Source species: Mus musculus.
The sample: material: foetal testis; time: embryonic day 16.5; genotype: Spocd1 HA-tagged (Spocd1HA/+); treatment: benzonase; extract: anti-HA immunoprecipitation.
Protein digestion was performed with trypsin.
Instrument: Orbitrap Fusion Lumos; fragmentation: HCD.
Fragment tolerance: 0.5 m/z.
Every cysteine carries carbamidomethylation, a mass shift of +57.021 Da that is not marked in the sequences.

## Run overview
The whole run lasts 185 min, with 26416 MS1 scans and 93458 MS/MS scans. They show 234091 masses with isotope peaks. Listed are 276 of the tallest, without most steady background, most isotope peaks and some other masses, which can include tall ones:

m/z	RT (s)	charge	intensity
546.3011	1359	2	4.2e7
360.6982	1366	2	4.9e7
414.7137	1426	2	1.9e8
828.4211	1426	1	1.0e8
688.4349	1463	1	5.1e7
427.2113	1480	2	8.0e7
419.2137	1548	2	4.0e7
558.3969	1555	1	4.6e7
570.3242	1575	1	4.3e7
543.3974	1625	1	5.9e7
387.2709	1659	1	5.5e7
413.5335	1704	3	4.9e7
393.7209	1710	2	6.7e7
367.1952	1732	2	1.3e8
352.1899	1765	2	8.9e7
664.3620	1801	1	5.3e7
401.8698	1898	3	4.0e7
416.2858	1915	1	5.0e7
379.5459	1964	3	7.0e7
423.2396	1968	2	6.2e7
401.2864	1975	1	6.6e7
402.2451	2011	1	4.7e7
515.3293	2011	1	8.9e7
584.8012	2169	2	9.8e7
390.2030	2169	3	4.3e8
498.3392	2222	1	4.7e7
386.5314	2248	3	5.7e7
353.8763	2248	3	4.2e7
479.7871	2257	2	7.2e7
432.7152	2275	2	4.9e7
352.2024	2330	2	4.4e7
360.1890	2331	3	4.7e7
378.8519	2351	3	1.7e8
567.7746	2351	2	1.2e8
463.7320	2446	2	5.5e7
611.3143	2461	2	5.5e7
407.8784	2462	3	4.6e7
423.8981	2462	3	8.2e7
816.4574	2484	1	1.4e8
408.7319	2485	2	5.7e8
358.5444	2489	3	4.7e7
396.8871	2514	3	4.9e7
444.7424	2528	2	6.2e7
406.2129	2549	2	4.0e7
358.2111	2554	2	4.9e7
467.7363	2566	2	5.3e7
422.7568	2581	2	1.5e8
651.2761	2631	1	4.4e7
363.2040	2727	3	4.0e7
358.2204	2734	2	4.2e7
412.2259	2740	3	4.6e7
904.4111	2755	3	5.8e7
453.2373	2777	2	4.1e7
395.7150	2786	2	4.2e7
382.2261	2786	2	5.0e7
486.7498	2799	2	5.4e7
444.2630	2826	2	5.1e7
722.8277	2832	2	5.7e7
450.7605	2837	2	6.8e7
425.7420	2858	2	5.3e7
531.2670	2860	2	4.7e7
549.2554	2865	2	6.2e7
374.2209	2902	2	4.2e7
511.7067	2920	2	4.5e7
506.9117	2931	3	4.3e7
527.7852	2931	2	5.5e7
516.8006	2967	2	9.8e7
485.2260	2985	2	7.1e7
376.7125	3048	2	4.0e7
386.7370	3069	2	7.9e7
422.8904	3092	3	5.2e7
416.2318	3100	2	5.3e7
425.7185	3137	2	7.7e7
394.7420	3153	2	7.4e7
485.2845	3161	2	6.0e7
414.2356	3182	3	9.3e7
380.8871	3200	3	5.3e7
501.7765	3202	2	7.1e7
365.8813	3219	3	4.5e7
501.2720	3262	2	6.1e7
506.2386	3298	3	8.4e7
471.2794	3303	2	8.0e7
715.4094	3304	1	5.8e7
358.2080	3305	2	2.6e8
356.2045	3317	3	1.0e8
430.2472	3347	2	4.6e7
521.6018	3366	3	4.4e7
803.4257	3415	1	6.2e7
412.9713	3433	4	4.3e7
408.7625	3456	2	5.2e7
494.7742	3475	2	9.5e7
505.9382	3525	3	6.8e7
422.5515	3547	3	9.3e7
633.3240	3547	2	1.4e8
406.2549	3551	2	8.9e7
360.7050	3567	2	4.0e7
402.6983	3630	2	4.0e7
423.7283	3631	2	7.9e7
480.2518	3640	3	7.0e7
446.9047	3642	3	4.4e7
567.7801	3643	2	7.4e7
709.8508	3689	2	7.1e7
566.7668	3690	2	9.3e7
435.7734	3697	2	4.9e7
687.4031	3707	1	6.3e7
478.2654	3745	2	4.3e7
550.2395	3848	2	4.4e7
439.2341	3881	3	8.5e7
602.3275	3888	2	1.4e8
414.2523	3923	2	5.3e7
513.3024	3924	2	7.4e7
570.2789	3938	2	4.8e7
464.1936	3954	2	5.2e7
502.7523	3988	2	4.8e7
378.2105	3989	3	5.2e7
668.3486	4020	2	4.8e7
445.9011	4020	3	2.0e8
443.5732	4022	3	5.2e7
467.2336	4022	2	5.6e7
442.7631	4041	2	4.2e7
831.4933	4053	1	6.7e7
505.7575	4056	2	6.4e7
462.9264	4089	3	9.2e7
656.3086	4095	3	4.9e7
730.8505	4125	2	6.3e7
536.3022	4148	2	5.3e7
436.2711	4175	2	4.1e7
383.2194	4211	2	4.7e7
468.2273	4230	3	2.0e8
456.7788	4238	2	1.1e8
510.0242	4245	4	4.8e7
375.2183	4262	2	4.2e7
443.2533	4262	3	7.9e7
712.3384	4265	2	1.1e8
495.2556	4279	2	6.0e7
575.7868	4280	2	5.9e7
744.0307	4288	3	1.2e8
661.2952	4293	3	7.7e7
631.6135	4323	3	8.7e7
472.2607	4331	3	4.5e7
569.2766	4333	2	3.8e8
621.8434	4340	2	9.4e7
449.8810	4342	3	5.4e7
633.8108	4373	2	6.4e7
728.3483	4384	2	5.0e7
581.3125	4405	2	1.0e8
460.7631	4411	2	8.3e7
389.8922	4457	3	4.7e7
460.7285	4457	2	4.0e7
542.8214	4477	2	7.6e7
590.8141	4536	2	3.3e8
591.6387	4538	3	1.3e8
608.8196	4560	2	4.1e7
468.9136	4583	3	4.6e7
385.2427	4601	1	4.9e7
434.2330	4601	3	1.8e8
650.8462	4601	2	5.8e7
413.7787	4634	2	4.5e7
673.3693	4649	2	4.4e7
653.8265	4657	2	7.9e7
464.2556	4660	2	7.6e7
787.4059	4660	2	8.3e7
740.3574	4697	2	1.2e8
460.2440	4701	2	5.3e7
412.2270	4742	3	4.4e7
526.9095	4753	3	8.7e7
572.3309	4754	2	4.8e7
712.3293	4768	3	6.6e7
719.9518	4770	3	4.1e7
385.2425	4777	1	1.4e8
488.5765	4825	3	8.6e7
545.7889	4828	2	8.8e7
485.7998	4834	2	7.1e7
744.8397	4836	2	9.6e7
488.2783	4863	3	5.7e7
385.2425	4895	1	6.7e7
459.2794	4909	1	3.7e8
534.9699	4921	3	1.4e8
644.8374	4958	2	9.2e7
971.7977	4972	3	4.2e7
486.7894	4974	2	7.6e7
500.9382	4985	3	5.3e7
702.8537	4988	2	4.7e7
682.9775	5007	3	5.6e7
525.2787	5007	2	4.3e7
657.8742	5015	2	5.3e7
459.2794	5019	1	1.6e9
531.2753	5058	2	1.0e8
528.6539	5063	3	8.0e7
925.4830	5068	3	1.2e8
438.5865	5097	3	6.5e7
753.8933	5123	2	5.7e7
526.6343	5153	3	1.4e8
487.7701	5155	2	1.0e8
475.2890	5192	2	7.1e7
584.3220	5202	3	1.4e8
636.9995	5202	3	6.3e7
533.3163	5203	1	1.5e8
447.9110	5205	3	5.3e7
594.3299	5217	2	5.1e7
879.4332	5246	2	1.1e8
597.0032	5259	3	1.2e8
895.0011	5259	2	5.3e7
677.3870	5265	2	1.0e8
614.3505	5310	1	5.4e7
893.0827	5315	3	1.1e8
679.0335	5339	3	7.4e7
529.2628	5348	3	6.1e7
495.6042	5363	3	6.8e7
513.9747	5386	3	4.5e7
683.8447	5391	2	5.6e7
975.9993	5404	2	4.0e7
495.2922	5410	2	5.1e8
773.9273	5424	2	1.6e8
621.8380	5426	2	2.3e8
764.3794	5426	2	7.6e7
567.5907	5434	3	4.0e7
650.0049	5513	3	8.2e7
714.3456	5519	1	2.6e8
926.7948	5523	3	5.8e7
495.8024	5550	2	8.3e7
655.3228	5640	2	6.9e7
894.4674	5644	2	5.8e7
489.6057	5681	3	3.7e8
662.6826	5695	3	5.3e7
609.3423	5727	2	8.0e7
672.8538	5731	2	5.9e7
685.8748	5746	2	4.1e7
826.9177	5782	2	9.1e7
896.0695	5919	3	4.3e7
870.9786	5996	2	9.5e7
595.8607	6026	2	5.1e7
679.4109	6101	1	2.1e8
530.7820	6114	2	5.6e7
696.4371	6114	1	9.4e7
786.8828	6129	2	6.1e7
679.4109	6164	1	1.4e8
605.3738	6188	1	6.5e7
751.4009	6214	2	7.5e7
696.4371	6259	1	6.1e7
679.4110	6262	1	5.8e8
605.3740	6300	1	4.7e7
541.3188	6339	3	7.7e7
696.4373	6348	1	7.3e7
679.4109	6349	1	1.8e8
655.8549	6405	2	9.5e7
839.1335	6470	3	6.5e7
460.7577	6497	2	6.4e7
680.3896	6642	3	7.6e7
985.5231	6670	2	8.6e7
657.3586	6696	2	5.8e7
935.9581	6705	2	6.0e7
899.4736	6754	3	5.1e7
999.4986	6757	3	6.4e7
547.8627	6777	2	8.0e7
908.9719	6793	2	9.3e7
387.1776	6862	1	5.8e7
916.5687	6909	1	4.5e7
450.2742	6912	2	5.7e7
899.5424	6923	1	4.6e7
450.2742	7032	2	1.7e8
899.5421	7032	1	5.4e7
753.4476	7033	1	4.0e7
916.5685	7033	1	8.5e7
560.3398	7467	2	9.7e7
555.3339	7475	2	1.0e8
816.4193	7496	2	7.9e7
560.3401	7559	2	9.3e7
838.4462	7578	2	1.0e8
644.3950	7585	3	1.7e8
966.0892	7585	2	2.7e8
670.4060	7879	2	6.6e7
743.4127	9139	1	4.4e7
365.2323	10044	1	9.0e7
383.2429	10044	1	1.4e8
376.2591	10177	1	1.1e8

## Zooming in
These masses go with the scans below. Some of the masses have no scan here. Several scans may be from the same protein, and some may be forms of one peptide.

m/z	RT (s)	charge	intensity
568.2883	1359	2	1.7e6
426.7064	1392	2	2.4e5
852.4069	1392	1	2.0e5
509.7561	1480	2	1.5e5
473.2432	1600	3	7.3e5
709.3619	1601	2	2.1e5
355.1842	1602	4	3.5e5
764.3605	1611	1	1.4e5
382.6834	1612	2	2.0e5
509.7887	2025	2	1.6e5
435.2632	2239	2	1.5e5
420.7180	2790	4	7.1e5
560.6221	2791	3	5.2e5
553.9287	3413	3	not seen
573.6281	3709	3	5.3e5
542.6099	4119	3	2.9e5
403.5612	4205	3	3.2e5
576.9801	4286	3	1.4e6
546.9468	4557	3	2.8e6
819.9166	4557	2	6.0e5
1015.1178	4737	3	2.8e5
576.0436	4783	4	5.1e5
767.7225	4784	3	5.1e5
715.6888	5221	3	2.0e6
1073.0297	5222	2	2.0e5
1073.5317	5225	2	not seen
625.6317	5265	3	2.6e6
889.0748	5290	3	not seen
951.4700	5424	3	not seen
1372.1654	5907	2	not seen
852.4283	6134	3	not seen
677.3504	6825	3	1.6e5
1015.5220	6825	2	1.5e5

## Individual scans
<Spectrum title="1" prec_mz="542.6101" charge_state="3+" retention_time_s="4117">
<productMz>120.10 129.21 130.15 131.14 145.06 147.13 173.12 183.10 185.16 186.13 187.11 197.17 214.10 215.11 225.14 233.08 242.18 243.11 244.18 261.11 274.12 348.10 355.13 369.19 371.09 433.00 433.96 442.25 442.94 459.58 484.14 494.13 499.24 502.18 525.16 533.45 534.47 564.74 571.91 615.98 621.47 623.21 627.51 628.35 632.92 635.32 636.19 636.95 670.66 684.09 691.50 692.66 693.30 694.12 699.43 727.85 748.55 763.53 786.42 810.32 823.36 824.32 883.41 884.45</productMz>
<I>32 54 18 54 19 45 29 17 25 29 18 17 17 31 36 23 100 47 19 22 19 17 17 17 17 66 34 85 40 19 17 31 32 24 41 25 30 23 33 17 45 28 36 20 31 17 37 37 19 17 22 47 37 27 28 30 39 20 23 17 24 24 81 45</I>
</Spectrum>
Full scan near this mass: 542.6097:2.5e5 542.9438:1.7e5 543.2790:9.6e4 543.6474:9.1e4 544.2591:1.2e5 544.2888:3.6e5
Peaks accounted for: 147.13 = y1 +K | 699.43 = y5 | 786.42 = y6 +S | 883.41 = y7 +P | 442.25 = y7++ | 571.91 = y10++ +GSD | 636.19 = y11++ +E | 692.66 = y12++ +I | 242.18 = b2 +LQ | 355.13 = b3 +I | 484.14 = b4 +E | 214.10 = a2 | 120.10 = F immonium | 884.45 = y7 isotope
Putative peptide: LQIEGSDPSFNYKK (99%)

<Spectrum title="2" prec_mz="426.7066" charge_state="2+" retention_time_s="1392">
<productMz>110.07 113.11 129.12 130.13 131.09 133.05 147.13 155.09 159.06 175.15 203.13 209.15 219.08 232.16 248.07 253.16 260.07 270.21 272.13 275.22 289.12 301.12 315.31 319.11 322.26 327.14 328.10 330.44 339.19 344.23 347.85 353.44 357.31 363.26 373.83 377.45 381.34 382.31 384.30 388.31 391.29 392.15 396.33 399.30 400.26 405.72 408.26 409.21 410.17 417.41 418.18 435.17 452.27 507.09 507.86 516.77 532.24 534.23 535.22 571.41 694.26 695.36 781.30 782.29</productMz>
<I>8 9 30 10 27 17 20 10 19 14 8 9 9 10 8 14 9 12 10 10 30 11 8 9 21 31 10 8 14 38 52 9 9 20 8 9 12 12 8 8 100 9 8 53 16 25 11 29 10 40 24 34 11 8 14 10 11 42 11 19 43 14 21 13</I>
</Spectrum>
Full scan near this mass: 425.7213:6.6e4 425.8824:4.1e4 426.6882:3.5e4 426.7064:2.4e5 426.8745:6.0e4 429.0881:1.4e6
Peaks accounted for: 147.13 = y1 +K | 275.22 = y2 +K | 435.17 = y3 +C | 534.23 = y4 +V | 694.26 = y5 +C | 347.85 = y5++ | 781.30 = y6 +S | 391.29 = y6++ | 159.06 = b2 +AS | 319.11 = b3 +C | 301.12 = b3-H2O | 131.09 = a2 | 417.41 = precursor-H2O++ | 535.22 = y4 isotope | 695.36 = y5 isotope | 782.29 = y6 isotope
Putative peptide: ASCVCKK (99%)

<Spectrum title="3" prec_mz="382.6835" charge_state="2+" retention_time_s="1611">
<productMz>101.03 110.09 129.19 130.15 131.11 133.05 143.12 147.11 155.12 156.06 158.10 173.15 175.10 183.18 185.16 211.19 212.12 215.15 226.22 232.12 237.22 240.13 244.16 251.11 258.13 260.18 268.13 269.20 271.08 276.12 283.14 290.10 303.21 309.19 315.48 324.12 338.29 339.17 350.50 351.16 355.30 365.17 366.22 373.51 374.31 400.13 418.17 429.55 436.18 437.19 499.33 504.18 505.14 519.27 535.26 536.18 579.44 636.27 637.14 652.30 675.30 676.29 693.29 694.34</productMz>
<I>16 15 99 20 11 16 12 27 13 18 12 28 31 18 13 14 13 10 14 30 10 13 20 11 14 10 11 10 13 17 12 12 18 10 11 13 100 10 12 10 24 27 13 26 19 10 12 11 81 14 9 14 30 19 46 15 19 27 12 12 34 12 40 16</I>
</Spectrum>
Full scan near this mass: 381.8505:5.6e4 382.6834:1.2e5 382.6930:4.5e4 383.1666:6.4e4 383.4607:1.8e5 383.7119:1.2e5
Peaks accounted for: 147.11 = y1 +K | 276.12 = y2 +E | 436.18 = y3 +C | 535.26 = y4 +V | 636.27 = y5 +T | 693.29 = y6 +G | 258.13 = y2-H2O | 418.17 = y3-H2O | 338.29 = y6-H2O++ | 101.03 = a2 | 129.19 = b2 or y1-H2O | 437.19 = y3 isotope | 536.18 = y4 isotope | 637.14 = y5 isotope | 694.34 = y6 isotope
Putative peptide: AGTVCEK (99%)

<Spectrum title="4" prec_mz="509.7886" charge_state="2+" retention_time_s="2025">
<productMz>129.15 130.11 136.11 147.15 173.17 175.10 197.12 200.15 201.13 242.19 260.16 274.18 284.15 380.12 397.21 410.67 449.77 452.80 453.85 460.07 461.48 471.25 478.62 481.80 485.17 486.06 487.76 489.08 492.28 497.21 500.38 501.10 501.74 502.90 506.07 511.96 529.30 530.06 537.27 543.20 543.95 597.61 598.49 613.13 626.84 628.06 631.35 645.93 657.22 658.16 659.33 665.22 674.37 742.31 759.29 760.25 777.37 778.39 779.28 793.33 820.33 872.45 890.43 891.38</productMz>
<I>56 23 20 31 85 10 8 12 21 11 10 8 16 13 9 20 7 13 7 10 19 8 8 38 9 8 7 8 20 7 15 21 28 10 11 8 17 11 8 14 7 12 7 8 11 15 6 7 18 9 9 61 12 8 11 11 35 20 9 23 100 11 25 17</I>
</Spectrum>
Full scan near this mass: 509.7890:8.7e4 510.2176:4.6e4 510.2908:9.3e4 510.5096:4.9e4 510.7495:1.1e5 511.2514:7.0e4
Peaks accounted for: 147.15 = y1 +K | 260.16 = y2 +I | 777.37 = y6 | 890.43 = y7 +L | 242.19 = b2 +KL | 759.29 = b6 | 872.45 = b7 +I | 129.15 = y1-H2O | 471.25 = y4-H2O | 742.31 = b6-NH3 | 501.10 = precursor-H2O++ | 778.39 = y6 isotope | 891.38 = y7 isotope
Putative peptide: KLCQQTIK (99%)

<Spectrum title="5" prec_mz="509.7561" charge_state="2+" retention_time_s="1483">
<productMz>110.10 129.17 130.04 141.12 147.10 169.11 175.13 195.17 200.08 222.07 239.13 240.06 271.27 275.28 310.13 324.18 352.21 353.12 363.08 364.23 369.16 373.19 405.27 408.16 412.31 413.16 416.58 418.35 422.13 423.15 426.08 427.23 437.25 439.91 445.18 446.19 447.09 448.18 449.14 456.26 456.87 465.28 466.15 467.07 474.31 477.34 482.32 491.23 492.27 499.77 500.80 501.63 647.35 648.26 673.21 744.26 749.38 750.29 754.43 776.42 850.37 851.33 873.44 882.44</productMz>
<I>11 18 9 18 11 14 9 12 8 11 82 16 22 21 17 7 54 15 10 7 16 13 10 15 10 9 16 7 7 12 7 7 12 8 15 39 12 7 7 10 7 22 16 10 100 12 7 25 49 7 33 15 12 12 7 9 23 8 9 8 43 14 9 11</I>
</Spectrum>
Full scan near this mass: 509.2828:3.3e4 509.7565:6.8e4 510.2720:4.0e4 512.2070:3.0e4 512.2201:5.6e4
Peaks accounted for: 147.10 = y1 +K | 275.28 = y2 +K | 648.26 = y5 +EED | 749.38 = y6 +T | 850.37 = y7 +T | 474.31 = y8++ +P | 169.11 = b2 +AP | 744.26 = b7 | 129.17 = y1-H2O | 373.19 = y3-NH3 | 482.32 = b5-H2O | 141.12 = a2 | 500.80 = precursor-H2O++ | 750.29 = y6 isotope | 851.33 = y7 isotope
Putative peptide: APTTEEDKK (99%)

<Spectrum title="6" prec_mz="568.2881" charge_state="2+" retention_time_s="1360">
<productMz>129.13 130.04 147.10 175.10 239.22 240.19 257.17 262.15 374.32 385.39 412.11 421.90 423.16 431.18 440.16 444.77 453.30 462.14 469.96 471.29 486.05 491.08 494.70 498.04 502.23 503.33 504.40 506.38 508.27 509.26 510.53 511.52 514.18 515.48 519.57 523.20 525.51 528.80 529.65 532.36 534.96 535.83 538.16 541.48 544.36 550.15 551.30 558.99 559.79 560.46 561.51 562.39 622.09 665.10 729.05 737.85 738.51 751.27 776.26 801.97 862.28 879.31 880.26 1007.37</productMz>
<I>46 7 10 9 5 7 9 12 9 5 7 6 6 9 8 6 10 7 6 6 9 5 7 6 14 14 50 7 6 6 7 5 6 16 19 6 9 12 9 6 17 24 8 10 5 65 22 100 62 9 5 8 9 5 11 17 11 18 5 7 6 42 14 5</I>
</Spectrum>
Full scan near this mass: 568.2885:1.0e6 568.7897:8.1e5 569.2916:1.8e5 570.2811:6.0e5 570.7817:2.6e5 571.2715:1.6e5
Peaks accounted for: 175.10 = y1 +R | 262.15 = y2 +S | 534.96 = y5 +SGE | 622.09 = y6 +S | 751.27 = y7 +E | 879.31 = y8 +Q | 440.16 = y8++ | 1007.37 = y9 +K | 504.40 = y9++ | 257.17 = b2 +KK | 385.39 = b3 +Q | 514.18 = b4 +E | 862.28 = y8-NH3 | 239.22 = b2-H2O | 240.19 = b2-NH3 | 431.18 = y4-NH3 or y8-H2O++ | 558.99 = precursor-H2O++ | 880.26 = y8 isotope
Putative peptide: KKQESSGESR (99%)

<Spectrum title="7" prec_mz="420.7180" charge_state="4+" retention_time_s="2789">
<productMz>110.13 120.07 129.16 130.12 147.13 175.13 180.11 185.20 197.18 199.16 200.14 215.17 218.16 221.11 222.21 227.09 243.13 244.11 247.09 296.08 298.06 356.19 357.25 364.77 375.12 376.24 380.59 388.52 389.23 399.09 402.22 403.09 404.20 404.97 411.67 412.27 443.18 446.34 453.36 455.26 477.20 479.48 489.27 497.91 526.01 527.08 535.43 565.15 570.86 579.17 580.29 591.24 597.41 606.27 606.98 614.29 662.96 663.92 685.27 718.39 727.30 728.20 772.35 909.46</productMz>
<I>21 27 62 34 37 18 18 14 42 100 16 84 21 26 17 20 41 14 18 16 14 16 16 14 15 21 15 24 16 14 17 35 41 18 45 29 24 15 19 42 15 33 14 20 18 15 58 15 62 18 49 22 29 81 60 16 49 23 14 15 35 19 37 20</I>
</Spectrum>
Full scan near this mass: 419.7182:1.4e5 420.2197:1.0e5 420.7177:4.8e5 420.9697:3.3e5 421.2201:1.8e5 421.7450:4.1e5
Peaks accounted for: 147.13 = y1 +K | 218.16 = y2 +A | 376.24 = y4 +SA | 477.20 = y5 +T | 614.29 = y6 +H | 685.27 = y7 +A | 772.35 = y8 +S | 909.46 = y9 +H | 535.43 = y10++ +C | 570.86 = y11++ +A | 606.27 = y12++ +A | 662.96 = y13++ +I | 727.30 = y14++ +E | 227.09 = b2 +II | 356.19 = b3 +E | 129.16 = y1-H2O | 489.27 = b9-H2O++ | 199.16 = a2 | 110.13 = H immonium
Putative peptide: IIEIAACHSAHTSAAK (99%)

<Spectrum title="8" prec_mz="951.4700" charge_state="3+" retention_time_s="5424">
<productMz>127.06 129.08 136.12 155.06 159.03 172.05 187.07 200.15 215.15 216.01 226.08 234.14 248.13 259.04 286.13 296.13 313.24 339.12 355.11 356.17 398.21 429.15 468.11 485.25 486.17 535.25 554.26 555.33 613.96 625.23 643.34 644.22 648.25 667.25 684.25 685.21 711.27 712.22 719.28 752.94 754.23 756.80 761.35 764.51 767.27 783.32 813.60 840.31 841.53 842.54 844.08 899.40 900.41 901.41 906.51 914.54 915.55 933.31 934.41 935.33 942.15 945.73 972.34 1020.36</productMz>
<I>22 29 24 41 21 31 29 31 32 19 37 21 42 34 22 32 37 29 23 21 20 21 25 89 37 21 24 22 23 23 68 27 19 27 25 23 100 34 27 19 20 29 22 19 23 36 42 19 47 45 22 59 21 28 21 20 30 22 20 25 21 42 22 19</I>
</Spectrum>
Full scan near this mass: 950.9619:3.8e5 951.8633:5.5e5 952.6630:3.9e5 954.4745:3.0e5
Peaks accounted for: 485.25 = y4 | 711.27 = y6 +PE | 899.40 = y8 +GM | 841.53 = y15++ | 200.15 = b2 +QA | 313.24 = b3 +I | 684.25 = b6 +EEL | 813.60 = b7 +E | 554.26 = b5-NH3 | 172.05 = a2 | 945.73 = precursor-H2O+++ | 486.17 = y4 isotope | 712.22 = y6 isotope | 900.41 = y8 isotope
Putative peptide: QAIEELEGTAEPKEEEAVGMPEPLQK (90%)

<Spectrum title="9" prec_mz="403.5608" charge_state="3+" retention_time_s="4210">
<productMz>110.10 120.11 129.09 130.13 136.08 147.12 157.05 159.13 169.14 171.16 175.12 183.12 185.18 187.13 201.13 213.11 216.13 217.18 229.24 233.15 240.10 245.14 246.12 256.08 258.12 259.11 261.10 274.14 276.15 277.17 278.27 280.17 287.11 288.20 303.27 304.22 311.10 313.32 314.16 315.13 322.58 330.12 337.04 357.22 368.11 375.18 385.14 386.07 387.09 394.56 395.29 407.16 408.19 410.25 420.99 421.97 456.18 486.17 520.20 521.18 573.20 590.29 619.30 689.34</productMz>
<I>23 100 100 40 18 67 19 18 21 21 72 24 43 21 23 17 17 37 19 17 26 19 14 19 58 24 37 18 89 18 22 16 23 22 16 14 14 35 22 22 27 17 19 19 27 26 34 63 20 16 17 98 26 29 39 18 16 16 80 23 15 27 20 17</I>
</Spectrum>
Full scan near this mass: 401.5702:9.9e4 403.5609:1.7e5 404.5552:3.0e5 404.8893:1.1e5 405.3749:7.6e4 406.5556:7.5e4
Peaks accounted for: nothing assigned
Putative peptide: none found

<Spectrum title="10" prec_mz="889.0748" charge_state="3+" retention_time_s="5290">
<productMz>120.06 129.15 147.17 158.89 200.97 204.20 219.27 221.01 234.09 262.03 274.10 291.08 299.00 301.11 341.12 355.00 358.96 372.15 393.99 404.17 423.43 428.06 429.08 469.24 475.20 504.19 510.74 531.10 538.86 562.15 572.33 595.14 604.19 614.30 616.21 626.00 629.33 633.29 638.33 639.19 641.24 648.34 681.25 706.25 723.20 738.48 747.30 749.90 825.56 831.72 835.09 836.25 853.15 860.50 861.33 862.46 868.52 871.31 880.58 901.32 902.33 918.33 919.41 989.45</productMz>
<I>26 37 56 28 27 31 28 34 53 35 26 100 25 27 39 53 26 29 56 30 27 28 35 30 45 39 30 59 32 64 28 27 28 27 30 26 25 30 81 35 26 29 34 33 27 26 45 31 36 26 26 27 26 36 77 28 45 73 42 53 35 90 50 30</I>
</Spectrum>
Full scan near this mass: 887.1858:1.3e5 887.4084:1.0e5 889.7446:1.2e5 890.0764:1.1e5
Peaks accounted for: 147.17 = y1 +K | 291.08 = y3 +SG | 404.17 = y4 +I | 475.20 = y5 +A | 562.15 = y6 +S | 633.29 = y7 +A | 747.30 = y8 +N | 861.33 = y9 +N | 918.33 = y10 +G | 989.45 = y11 +A | 880.58 = y19++ | 681.25 = b5 | 835.09 = b7 +GP | 616.21 = y7-NH3 | 274.10 = b2 or y3-NH3 | 862.46 = y9 isotope | 919.41 = y10 isotope
Putative peptide: WSCCSGPATAQSLVGNAGNNASAISGK (99%)

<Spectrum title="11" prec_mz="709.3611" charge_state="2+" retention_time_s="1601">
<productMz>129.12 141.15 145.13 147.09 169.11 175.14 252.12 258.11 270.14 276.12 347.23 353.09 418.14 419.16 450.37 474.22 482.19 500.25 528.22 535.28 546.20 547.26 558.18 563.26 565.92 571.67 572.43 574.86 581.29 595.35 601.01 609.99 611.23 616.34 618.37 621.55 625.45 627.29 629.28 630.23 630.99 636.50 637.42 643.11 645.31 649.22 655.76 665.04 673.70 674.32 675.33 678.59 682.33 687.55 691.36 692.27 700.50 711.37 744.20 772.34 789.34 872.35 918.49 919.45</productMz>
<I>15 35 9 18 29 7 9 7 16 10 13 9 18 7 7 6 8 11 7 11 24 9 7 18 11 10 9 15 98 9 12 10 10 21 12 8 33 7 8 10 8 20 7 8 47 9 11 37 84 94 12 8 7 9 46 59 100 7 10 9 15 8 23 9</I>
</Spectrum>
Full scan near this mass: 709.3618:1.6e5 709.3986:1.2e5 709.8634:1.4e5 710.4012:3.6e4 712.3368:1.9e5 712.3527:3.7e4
Relative to scan 5, this peptide measures about 399.21 Da heavier. The peaks in common include scan 5's b2, b7 and y1. Moved by the same mass, divided by the ion's charge: that scan's y2 to 674.32 (y6 here), y8++ to 673.70 (y12++ here).
Peaks accounted for: 147.09 = y1 +K | 276.12 = y2 +E | 347.23 = y3 +A | 418.14 = y4 +A | 546.20 = y5 +K | 674.32 = y6 +K | 789.34 = y7 +D | 918.49 = y8 +E | 574.86 = y10++ +TE | 625.45 = y11++ +T | 673.70 = y12++ +P | 169.11 = b2 +AP | 270.14 = b3 +T | 500.25 = b5 +TE | 629.28 = b6 +E | 744.20 = b7 +D | 872.35 = b8 +K | 129.12 = y1-H2O | 258.11 = y2-H2O | 528.22 = y5-H2O | 252.12 = b3-H2O | 353.09 = b4-H2O | 482.19 = b5-H2O | 611.23 = b6-H2O | 141.15 = a2 | 700.50 = precursor-H2O++ | 419.16 = y4 isotope | 547.26 = y5 isotope | 675.33 = y6 isotope | 919.45 = y8 isotope
Putative peptide: APTTEEDKKAAEK (99%)

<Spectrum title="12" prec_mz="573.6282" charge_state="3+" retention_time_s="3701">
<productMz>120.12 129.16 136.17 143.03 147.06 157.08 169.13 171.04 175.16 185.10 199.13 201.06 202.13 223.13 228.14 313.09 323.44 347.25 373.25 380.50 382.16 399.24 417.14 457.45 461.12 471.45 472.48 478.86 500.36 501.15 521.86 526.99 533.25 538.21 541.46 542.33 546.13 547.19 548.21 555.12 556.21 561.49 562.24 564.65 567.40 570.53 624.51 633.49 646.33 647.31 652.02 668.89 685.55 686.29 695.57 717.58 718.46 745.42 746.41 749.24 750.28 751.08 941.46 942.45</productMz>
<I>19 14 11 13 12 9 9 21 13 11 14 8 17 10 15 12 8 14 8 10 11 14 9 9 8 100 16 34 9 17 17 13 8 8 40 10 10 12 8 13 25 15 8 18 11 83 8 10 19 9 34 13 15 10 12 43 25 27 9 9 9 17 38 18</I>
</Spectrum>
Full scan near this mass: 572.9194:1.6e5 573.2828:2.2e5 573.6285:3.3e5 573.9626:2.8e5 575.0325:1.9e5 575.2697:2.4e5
Peaks accounted for: 175.16 = y1 +R | 547.19 = y4 +EKD | 646.33 = y5 +V | 745.42 = y6 +V | 941.46 = y8 +PV | 471.45 = y8++ | 521.86 = y9++ +T | 570.53 = y10++ +P | 652.02 = y11++ +Y | 695.57 = y12++ +S | 202.13 = b2 +SN | 417.14 = b4 +QS | 157.08 = y1-H2O | 185.10 = b2-NH3 | 313.09 = b3-NH3 | 399.24 = b4-H2O | 562.24 = b5-H2O | 478.86 = b9-H2O++ | 136.17 = Y immonium | 647.31 = y5 isotope | 746.41 = y6 isotope | 942.45 = y8 isotope
Putative peptide: SNQSYPTPVVVEKDR (99%)

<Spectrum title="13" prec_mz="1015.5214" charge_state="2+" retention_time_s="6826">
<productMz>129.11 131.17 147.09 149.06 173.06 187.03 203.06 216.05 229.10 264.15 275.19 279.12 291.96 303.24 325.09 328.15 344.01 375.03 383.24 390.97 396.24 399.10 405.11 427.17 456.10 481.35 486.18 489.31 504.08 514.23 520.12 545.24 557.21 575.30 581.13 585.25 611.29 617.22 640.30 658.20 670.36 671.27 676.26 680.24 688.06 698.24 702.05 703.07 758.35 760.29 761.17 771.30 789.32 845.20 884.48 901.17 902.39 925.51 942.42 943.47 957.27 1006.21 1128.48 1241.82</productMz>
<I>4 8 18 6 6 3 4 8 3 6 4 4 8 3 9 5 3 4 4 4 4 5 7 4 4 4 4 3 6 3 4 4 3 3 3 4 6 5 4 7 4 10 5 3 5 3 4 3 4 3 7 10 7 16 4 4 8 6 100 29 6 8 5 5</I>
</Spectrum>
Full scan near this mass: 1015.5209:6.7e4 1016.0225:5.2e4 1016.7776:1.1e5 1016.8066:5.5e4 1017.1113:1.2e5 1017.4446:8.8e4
Peaks accounted for: 303.24 = y2 +QR | 671.27 = y6 | 758.35 = y7 +S | 845.20 = y8 +S | 942.42 = y9 +P | 1128.48 = y10 +W | 173.06 = b2 +TA | 676.26 = b6 | 789.32 = b7 +L | 902.39 = b8 +L | 399.10 = y3-NH3 | 486.18 = y4-NH3 | 557.21 = y5-NH3 | 925.51 = y9-NH3 | 658.20 = b6-H2O | 771.30 = b7-H2O | 884.48 = b8-H2O | 1006.21 = precursor-H2O++ | 943.47 = y9 isotope
Putative peptide: TALCTELLWPSSPASLQR (98%)

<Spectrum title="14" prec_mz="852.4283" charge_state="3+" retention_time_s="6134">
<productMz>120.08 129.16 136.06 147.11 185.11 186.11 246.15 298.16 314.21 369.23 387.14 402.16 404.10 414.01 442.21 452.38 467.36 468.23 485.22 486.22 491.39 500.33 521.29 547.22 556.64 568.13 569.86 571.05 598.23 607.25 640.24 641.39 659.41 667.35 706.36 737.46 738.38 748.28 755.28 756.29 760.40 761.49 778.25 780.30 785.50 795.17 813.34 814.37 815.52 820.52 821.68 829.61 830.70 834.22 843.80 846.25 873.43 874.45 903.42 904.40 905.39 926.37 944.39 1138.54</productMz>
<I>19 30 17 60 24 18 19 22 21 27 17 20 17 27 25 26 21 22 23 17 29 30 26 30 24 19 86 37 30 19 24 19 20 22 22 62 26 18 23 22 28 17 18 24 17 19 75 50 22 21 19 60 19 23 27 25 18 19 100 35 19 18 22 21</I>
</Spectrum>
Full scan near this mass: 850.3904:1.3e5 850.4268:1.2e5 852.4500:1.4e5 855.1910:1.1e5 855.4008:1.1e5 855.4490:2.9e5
Peaks accounted for: 147.11 = y1 +K | 246.15 = y2 +V | 903.42 = y8 | 452.38 = y8++ | 737.46 = y13++ | 829.61 = y15++ +PS | 485.22 = b4 | 598.23 = b5 +L | 468.23 = b4-NH3 | 129.16 = y1-H2O or b2++ | 846.25 = precursor-H2O+++ | 904.40 = y8 isotope
Putative peptide: QQEVLVSLPSPSEQEPAECSLVK picked at isotope +1 (90%)

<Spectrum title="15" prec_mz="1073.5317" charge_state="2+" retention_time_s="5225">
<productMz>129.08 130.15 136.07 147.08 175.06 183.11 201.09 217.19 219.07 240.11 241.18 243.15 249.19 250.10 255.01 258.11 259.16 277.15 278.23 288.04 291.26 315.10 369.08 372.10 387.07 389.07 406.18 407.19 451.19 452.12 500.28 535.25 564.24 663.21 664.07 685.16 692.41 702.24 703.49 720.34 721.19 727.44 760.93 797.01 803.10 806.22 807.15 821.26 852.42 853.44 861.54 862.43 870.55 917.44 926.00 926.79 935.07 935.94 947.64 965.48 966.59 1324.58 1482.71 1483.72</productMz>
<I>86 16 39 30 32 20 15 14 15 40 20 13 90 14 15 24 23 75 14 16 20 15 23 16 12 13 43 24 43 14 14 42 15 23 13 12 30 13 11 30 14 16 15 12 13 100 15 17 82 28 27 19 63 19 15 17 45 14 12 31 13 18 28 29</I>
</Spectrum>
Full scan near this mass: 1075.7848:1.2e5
Peaks accounted for: 175.06 = y1 +R | 288.04 = y2 +L | 451.19 = y3 +Y | 564.24 = y4 +I | 692.41 = y5 +Q | 852.42 = y6 +C | 965.48 = y7 +I | 1324.58 = y10 +TEE | 1482.71 = y12 +GT | 806.22 = y13++ +K | 870.55 = y14++ +E | 935.07 = y15++ +E | 277.15 = b2 +YL | 406.18 = b3 +E | 535.25 = b4 +E | 720.34 = b6 +KG | 821.26 = b7 +T | 727.44 = b12++ | 797.01 = y13-H2O++ | 861.54 = y14-H2O++ | 702.24 = b6-H2O | 249.19 = a2 | 663.21 = b5 or y10++ | 452.12 = y3 isotope | 721.19 = b6 isotope | 853.44 = y6 isotope | 966.59 = y7 isotope | 1483.72 = y12 isotope
Putative peptide: YLEEKGTTEEICQIYLR picked at isotope +1 (99%)

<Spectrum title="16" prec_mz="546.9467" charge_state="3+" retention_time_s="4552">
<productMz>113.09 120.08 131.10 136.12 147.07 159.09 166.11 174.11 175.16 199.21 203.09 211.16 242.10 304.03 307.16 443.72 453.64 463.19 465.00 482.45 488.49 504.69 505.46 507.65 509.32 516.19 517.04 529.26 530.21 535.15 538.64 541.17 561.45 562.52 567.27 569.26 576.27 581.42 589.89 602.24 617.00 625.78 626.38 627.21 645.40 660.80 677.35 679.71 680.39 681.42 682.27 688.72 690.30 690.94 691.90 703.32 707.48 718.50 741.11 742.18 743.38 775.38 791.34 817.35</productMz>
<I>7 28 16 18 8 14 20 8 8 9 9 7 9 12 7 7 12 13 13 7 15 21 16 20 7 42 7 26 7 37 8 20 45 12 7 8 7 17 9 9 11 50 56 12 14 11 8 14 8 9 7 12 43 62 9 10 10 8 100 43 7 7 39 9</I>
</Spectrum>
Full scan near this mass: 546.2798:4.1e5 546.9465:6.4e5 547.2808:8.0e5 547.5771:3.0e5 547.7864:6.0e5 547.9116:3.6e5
Peaks accounted for: 175.16 = y1 +R | 166.11 = y2++ +R | 504.69 = y7++ | 561.45 = y8++ +I | 625.78 = y9++ +E | 690.30 = y10++ +E | 741.11 = y11++ +T | 159.09 = b2 +GT | 242.10 = b3-H2O | 307.16 = b6-H2O++ | 131.10 = a2 | 791.34 = b7 or y12++ | 541.17 = precursor-H2O+++ | 136.12 = Y immonium
Putative peptide: GTTEEICQIYLRR (99%)

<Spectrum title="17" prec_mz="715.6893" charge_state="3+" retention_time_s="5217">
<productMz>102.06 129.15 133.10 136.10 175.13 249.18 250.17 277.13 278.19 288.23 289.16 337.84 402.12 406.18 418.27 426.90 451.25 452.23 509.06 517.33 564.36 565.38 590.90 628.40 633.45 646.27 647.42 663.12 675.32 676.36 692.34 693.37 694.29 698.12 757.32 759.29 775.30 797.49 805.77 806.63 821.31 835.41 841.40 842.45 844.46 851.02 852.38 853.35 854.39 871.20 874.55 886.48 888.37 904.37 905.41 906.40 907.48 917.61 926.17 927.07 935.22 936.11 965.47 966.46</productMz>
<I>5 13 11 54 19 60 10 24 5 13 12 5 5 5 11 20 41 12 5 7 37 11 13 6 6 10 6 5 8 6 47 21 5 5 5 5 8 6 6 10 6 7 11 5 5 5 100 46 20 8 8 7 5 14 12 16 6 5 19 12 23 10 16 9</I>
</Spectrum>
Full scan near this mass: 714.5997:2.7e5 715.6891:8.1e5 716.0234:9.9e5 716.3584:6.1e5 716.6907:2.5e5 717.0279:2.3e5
Peaks accounted for: 175.13 = y1 +R | 288.23 = y2 +L | 451.25 = y3 +Y | 564.36 = y4 +I | 692.34 = y5 +Q | 852.38 = y6 +C | 426.90 = y6++ | 965.47 = y7 +I | 935.22 = y15++ | 277.13 = b2 +YL | 406.18 = b3 +E | 821.31 = b7 | 590.90 = b10++ +TEE | 675.32 = y5-NH3 | 835.41 = y6-NH3 | 926.17 = y15-H2O++ | 646.27 = b5-NH3 | 904.37 = b8-H2O | 249.18 = a2 | 136.10 = Y immonium | 452.23 = y3 isotope | 565.38 = y4 isotope | 693.37 = y5 isotope | 853.35 = y6 isotope | 966.46 = y7 isotope
Putative peptide: YLEEKGTTEEICQIYLR (99%)

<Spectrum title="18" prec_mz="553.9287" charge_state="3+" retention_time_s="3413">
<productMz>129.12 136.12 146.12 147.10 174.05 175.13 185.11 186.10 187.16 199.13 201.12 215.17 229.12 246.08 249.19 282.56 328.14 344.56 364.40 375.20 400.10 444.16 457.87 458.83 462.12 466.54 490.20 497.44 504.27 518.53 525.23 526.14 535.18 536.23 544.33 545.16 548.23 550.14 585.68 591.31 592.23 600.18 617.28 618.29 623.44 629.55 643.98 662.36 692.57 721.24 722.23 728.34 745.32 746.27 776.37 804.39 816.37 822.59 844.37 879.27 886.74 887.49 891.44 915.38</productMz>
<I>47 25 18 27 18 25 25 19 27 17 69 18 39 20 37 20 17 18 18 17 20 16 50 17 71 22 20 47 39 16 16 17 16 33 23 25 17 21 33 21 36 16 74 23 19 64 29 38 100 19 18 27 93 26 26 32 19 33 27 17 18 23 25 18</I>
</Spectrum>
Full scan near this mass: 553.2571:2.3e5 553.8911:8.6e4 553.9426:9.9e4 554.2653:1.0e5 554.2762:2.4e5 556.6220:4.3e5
Peaks accounted for: 175.13 = y1 +R | 246.08 = y2 +A | 375.20 = y3 +E | 504.27 = y4 +E | 617.28 = y5 +I | 745.32 = y6 +Q | 844.37 = y7 +V | 201.12 = b2 +EA | 816.37 = b7 | 915.38 = b8 +V | 229.12 = y2-NH3 | 728.34 = y6-NH3 | 548.23 = precursor-H2O+++ | 618.29 = y5 isotope | 746.27 = y6 isotope
Putative peptide: EAACQQQVQIEEAR (99%)

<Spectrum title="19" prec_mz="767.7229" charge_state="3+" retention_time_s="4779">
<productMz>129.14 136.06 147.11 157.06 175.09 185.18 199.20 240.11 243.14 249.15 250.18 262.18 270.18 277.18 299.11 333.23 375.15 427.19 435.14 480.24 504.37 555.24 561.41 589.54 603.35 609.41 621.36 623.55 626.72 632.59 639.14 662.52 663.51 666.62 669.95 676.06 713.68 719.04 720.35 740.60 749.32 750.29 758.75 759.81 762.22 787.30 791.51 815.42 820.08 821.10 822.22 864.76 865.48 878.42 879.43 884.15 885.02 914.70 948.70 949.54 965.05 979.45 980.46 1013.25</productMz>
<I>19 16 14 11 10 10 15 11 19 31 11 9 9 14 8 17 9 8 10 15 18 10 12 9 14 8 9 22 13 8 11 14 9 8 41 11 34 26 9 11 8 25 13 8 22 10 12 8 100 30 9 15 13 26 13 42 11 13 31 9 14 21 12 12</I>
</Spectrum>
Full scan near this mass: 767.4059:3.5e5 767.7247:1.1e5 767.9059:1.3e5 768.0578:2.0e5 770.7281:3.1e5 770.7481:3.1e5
Relative to scan 17, this peptide measures about 156.10 Da heavier. Shared peaks include scan 17's b2 and y1. Moved by the same mass, divided by the ion's charge: scan 17's y15++ to 1013.25 (y16++ here).
Peaks accounted for: 175.09 = y1 +R | 561.41 = y8++ | 820.08 = y13++ | 884.15 = y14++ +K | 948.70 = y15++ +E | 632.59 = y15+++ | 1013.25 = y16++ +E | 713.68 = y17+++ +L | 277.18 = b2 +YL | 427.19 = y3-NH3 | 249.15 = a2 | 720.35 = b6 or y5 | 791.51 = b13++ or y12++ | 136.06 = Y immonium
Putative peptide: YLEEKGTTEEICQIYLRR (99%)

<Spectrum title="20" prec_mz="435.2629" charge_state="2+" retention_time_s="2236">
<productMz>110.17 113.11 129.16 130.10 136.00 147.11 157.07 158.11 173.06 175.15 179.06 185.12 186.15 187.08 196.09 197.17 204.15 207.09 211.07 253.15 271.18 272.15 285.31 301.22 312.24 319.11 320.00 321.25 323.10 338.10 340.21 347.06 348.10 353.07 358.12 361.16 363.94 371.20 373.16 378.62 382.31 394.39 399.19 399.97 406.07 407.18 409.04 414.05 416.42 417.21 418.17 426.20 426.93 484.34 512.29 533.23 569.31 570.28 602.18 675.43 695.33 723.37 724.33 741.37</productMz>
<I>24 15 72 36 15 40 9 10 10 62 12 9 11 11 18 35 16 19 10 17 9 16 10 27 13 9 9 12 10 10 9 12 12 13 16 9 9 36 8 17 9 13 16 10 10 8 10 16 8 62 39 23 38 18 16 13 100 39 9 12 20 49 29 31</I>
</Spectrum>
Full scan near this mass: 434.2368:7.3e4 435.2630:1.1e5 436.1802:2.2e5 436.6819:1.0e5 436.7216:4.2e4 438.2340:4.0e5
Peaks accounted for: 147.11 = y1 +K | 204.15 = y2 +G | 301.22 = y3 +P | 358.12 = y4 +G | 399.19 = b3 +LRE | 512.29 = b4 +L | 569.31 = b5 +G | 723.37 = b7 +PG | 129.16 = y1-H2O | 253.15 = b2-NH3 | 371.20 = a3 | 426.20 = precursor-H2O++ | 570.28 = b5 isotope | 724.33 = b7 isotope
Putative peptide: LRELGPGK (99%)

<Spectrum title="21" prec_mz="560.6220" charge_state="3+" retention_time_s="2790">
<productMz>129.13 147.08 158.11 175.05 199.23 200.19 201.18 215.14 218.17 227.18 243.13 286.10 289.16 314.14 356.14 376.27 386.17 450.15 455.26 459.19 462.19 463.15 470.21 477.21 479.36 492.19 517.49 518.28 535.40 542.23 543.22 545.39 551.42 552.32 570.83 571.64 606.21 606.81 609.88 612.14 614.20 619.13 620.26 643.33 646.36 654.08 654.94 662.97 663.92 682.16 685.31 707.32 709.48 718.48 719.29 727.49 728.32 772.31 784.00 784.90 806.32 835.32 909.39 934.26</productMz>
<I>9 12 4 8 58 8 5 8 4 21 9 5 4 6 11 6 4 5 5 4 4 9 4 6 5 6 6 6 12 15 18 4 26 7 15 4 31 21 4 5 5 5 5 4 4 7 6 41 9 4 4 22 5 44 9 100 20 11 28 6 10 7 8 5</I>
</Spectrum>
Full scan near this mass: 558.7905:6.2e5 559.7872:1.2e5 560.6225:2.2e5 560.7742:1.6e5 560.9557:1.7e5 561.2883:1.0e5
Same neutral mass as scan 7, in a different charge state and at about the same time. The peaks in common include that scan's y7, y8, y9, y10++, y11++, y12++, y13++ and y14++.
Peaks accounted for: 147.08 = y1 +K | 218.17 = y2 +A | 289.16 = y3 +A | 376.27 = y4 +S | 477.21 = y5 +T | 614.20 = y6 +H | 685.31 = y7 +A | 772.31 = y8 +S | 909.39 = y9 +H | 535.40 = y10++ +C | 570.83 = y11++ +A | 606.21 = y12++ +A | 662.97 = y13++ +I | 727.49 = y14++ +E | 784.00 = y15++ +I | 227.18 = b2 +II | 356.14 = b3 +E | 129.13 = y1-H2O | 459.19 = y5-H2O | 718.48 = y14-H2O++ | 199.23 = a2
Putative peptide: IIEIAACHSAHTSAAK (99%)

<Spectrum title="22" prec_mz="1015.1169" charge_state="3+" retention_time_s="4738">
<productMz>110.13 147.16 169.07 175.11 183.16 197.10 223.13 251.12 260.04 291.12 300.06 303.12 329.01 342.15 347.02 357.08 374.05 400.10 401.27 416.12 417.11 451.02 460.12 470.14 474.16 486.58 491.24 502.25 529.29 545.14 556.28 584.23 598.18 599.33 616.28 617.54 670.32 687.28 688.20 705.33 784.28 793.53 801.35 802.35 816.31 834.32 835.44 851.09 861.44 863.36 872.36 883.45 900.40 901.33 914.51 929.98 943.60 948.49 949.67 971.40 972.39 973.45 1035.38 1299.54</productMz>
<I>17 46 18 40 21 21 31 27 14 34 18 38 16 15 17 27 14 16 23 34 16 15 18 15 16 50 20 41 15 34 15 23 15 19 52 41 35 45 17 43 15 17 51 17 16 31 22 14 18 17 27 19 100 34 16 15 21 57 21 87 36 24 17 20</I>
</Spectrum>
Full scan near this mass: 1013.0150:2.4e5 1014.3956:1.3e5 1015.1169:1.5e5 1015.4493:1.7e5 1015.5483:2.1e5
Peaks accounted for: 175.11 = y1 +R | 303.12 = y2 +Q | 416.12 = y3 +L | 545.14 = y4 +E | 705.33 = y5 +C | 834.32 = y6 +E | 948.49 = y7 +N | 1035.38 = y8 +S | 1299.54 = y10 +TY | 342.15 = b3 +KNV | 502.25 = b4 +C | 599.33 = b5 +P | 300.06 = b5++ | 670.32 = b6 +A | 801.35 = b7 +M | 401.27 = b7++ | 900.40 = b8 +V | 451.02 = b8++ | 971.40 = b9 +A | 584.23 = b11++ +PV | 687.28 = y5-H2O | 816.31 = y6-H2O | 929.98 = y16-H2O++ | 784.28 = b7-NH3 | 883.45 = b8-NH3 | 914.51 = b18-H2O++ | 688.20 = y5-H2O isotope | 802.35 = b7 isotope | 901.33 = b8 isotope | 949.67 = y7 isotope | 972.39 = b9 isotope
Putative peptide: KNVCPAMVAPVCGSDASTYSNECELQR (99%)

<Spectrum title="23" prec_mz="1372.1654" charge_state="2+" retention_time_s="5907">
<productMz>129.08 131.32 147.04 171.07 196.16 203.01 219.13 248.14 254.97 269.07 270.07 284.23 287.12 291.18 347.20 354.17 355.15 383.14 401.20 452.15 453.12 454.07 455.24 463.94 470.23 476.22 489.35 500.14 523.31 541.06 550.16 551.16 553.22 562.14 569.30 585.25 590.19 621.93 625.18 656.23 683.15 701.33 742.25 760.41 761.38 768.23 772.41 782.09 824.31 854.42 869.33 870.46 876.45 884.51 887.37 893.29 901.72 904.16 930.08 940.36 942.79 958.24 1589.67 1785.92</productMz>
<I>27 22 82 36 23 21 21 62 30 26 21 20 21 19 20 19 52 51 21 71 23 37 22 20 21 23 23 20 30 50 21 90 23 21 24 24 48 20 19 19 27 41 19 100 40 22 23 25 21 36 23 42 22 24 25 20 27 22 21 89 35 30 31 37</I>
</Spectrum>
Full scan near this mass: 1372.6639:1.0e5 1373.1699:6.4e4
Peaks accounted for: 147.04 = y1 +K | 248.14 = y2 +T | 476.22 = y4 +LD | 590.19 = y5 +N | 760.41 = y7 +GL | 1589.67 = y16 | 1785.92 = y18 +PV | 287.12 = b3 +QGT | 701.33 = b7 | 887.37 = b9 +GE | 958.24 = b10 +A | 129.08 = y1-H2O | 884.51 = y18-H2O++ | 269.07 = b3-H2O | 383.14 = b4-NH3 | 470.23 = b5-NH3 | 569.30 = b6-NH3 | 683.15 = b7-H2O | 869.33 = b9-H2O | 940.36 = b10-H2O | 761.38 = y7 isotope
Putative peptide: QGTLSVDGEAPVVGESPSGTDGLNLDTK (90%)

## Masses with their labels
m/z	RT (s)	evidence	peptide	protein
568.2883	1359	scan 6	KKQESSGESR	Eif3c
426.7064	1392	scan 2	ASCVCKK	Agrn
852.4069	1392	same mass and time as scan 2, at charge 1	ASCVCKK	Agrn
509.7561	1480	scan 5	APTTEEDKK	Eif3c
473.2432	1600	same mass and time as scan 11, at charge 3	APTTEEDKKAAEK	Eif3c
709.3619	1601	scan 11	APTTEEDKKAAEK	Eif3c
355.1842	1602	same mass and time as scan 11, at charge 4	APTTEEDKKAAEK	Eif3c
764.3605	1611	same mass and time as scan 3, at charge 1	AGTVCEK	Agrn
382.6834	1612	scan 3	AGTVCEK	Agrn
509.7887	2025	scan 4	KLCQQTIK	Rcbtb2
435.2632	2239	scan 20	LRELGPGK	Agrn
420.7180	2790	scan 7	IIEIAACHSAHTSAAK	Rcbtb2
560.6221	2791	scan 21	IIEIAACHSAHTSAAK	Rcbtb2
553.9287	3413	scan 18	EAACQQQVQIEEAR	Agrn
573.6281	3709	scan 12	SNQSYPTPVVVEKDR	Rcbtb2
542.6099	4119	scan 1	LQIEGSDPSFNYKK	Ankrd50
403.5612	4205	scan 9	unassigned	-
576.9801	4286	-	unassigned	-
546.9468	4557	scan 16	GTTEEICQIYLRR	Eif3c
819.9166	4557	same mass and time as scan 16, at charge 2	GTTEEICQIYLRR	Eif3c
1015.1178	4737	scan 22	KNVCPAMVAPVCGSDASTYSNECELQR	Agrn
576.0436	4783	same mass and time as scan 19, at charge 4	YLEEKGTTEEICQIYLRR	Eif3c
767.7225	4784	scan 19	YLEEKGTTEEICQIYLRR	Eif3c
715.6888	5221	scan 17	YLEEKGTTEEICQIYLR	Eif3c
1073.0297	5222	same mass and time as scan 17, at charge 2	YLEEKGTTEEICQIYLR	Eif3c
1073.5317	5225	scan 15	YLEEKGTTEEICQIYLR picked at isotope +1	Eif3c
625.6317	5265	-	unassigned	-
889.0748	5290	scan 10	WSCCSGPATAQSLVGNAGNNASAISGK	Ankrd50
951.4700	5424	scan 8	QAIEELEGTAEPKEEEAVGMPEPLQK	Arhgef40
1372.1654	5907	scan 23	QGTLSVDGEAPVVGESPSGTDGLNLDTK	Agrn
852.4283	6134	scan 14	QQEVLVSLPSPSEQEPAECSLVK picked at isotope +1	Arhgef40
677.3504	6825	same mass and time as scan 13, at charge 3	TALCTELLWPSSPASLQR	Ankrd50
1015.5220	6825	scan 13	TALCTELLWPSSPASLQR	Ankrd50

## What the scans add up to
- Scans 1, 10 and 13: 3 peptides of Ankyrin repeat domain 50 (Ankrd50, F7BE84). These scans cover residues 4-30, 47-64 and 1373-1386 of its 1390 residues.
- Scans 2, 3, 18, 20, 22 and 23: 6 peptides of Agrin (Agrn, A2ASQ1). These scans cover residues 88-120, 542-555, 1075-1082, 1244-1250 and 1347-1374 of its 1950 residues.
- Scans 4, 7, 12 and 21: 3 peptides of RCC1 and BTB domain-containing protein 2 (Rcbtb2, Q99LJ7). These scans cover residues 295-325 and 477-484 of its 551 residues.
- Scans 5, 6, 11, 15, 16, 17 and 19: 6 peptides of Eukaryotic translation initiation factor 3 subunit C (Eif3c, Q8R1B4). These scans cover residues 199-208, 258-270 and 487-504 of its 911 residues.
- Scans 8 and 14: 2 peptides of Rho guanine nucleotide exchange factor 40 (Arhgef40, Q3UPH7). These scans cover residues 406-428 and 694-719 of its 1517 residues.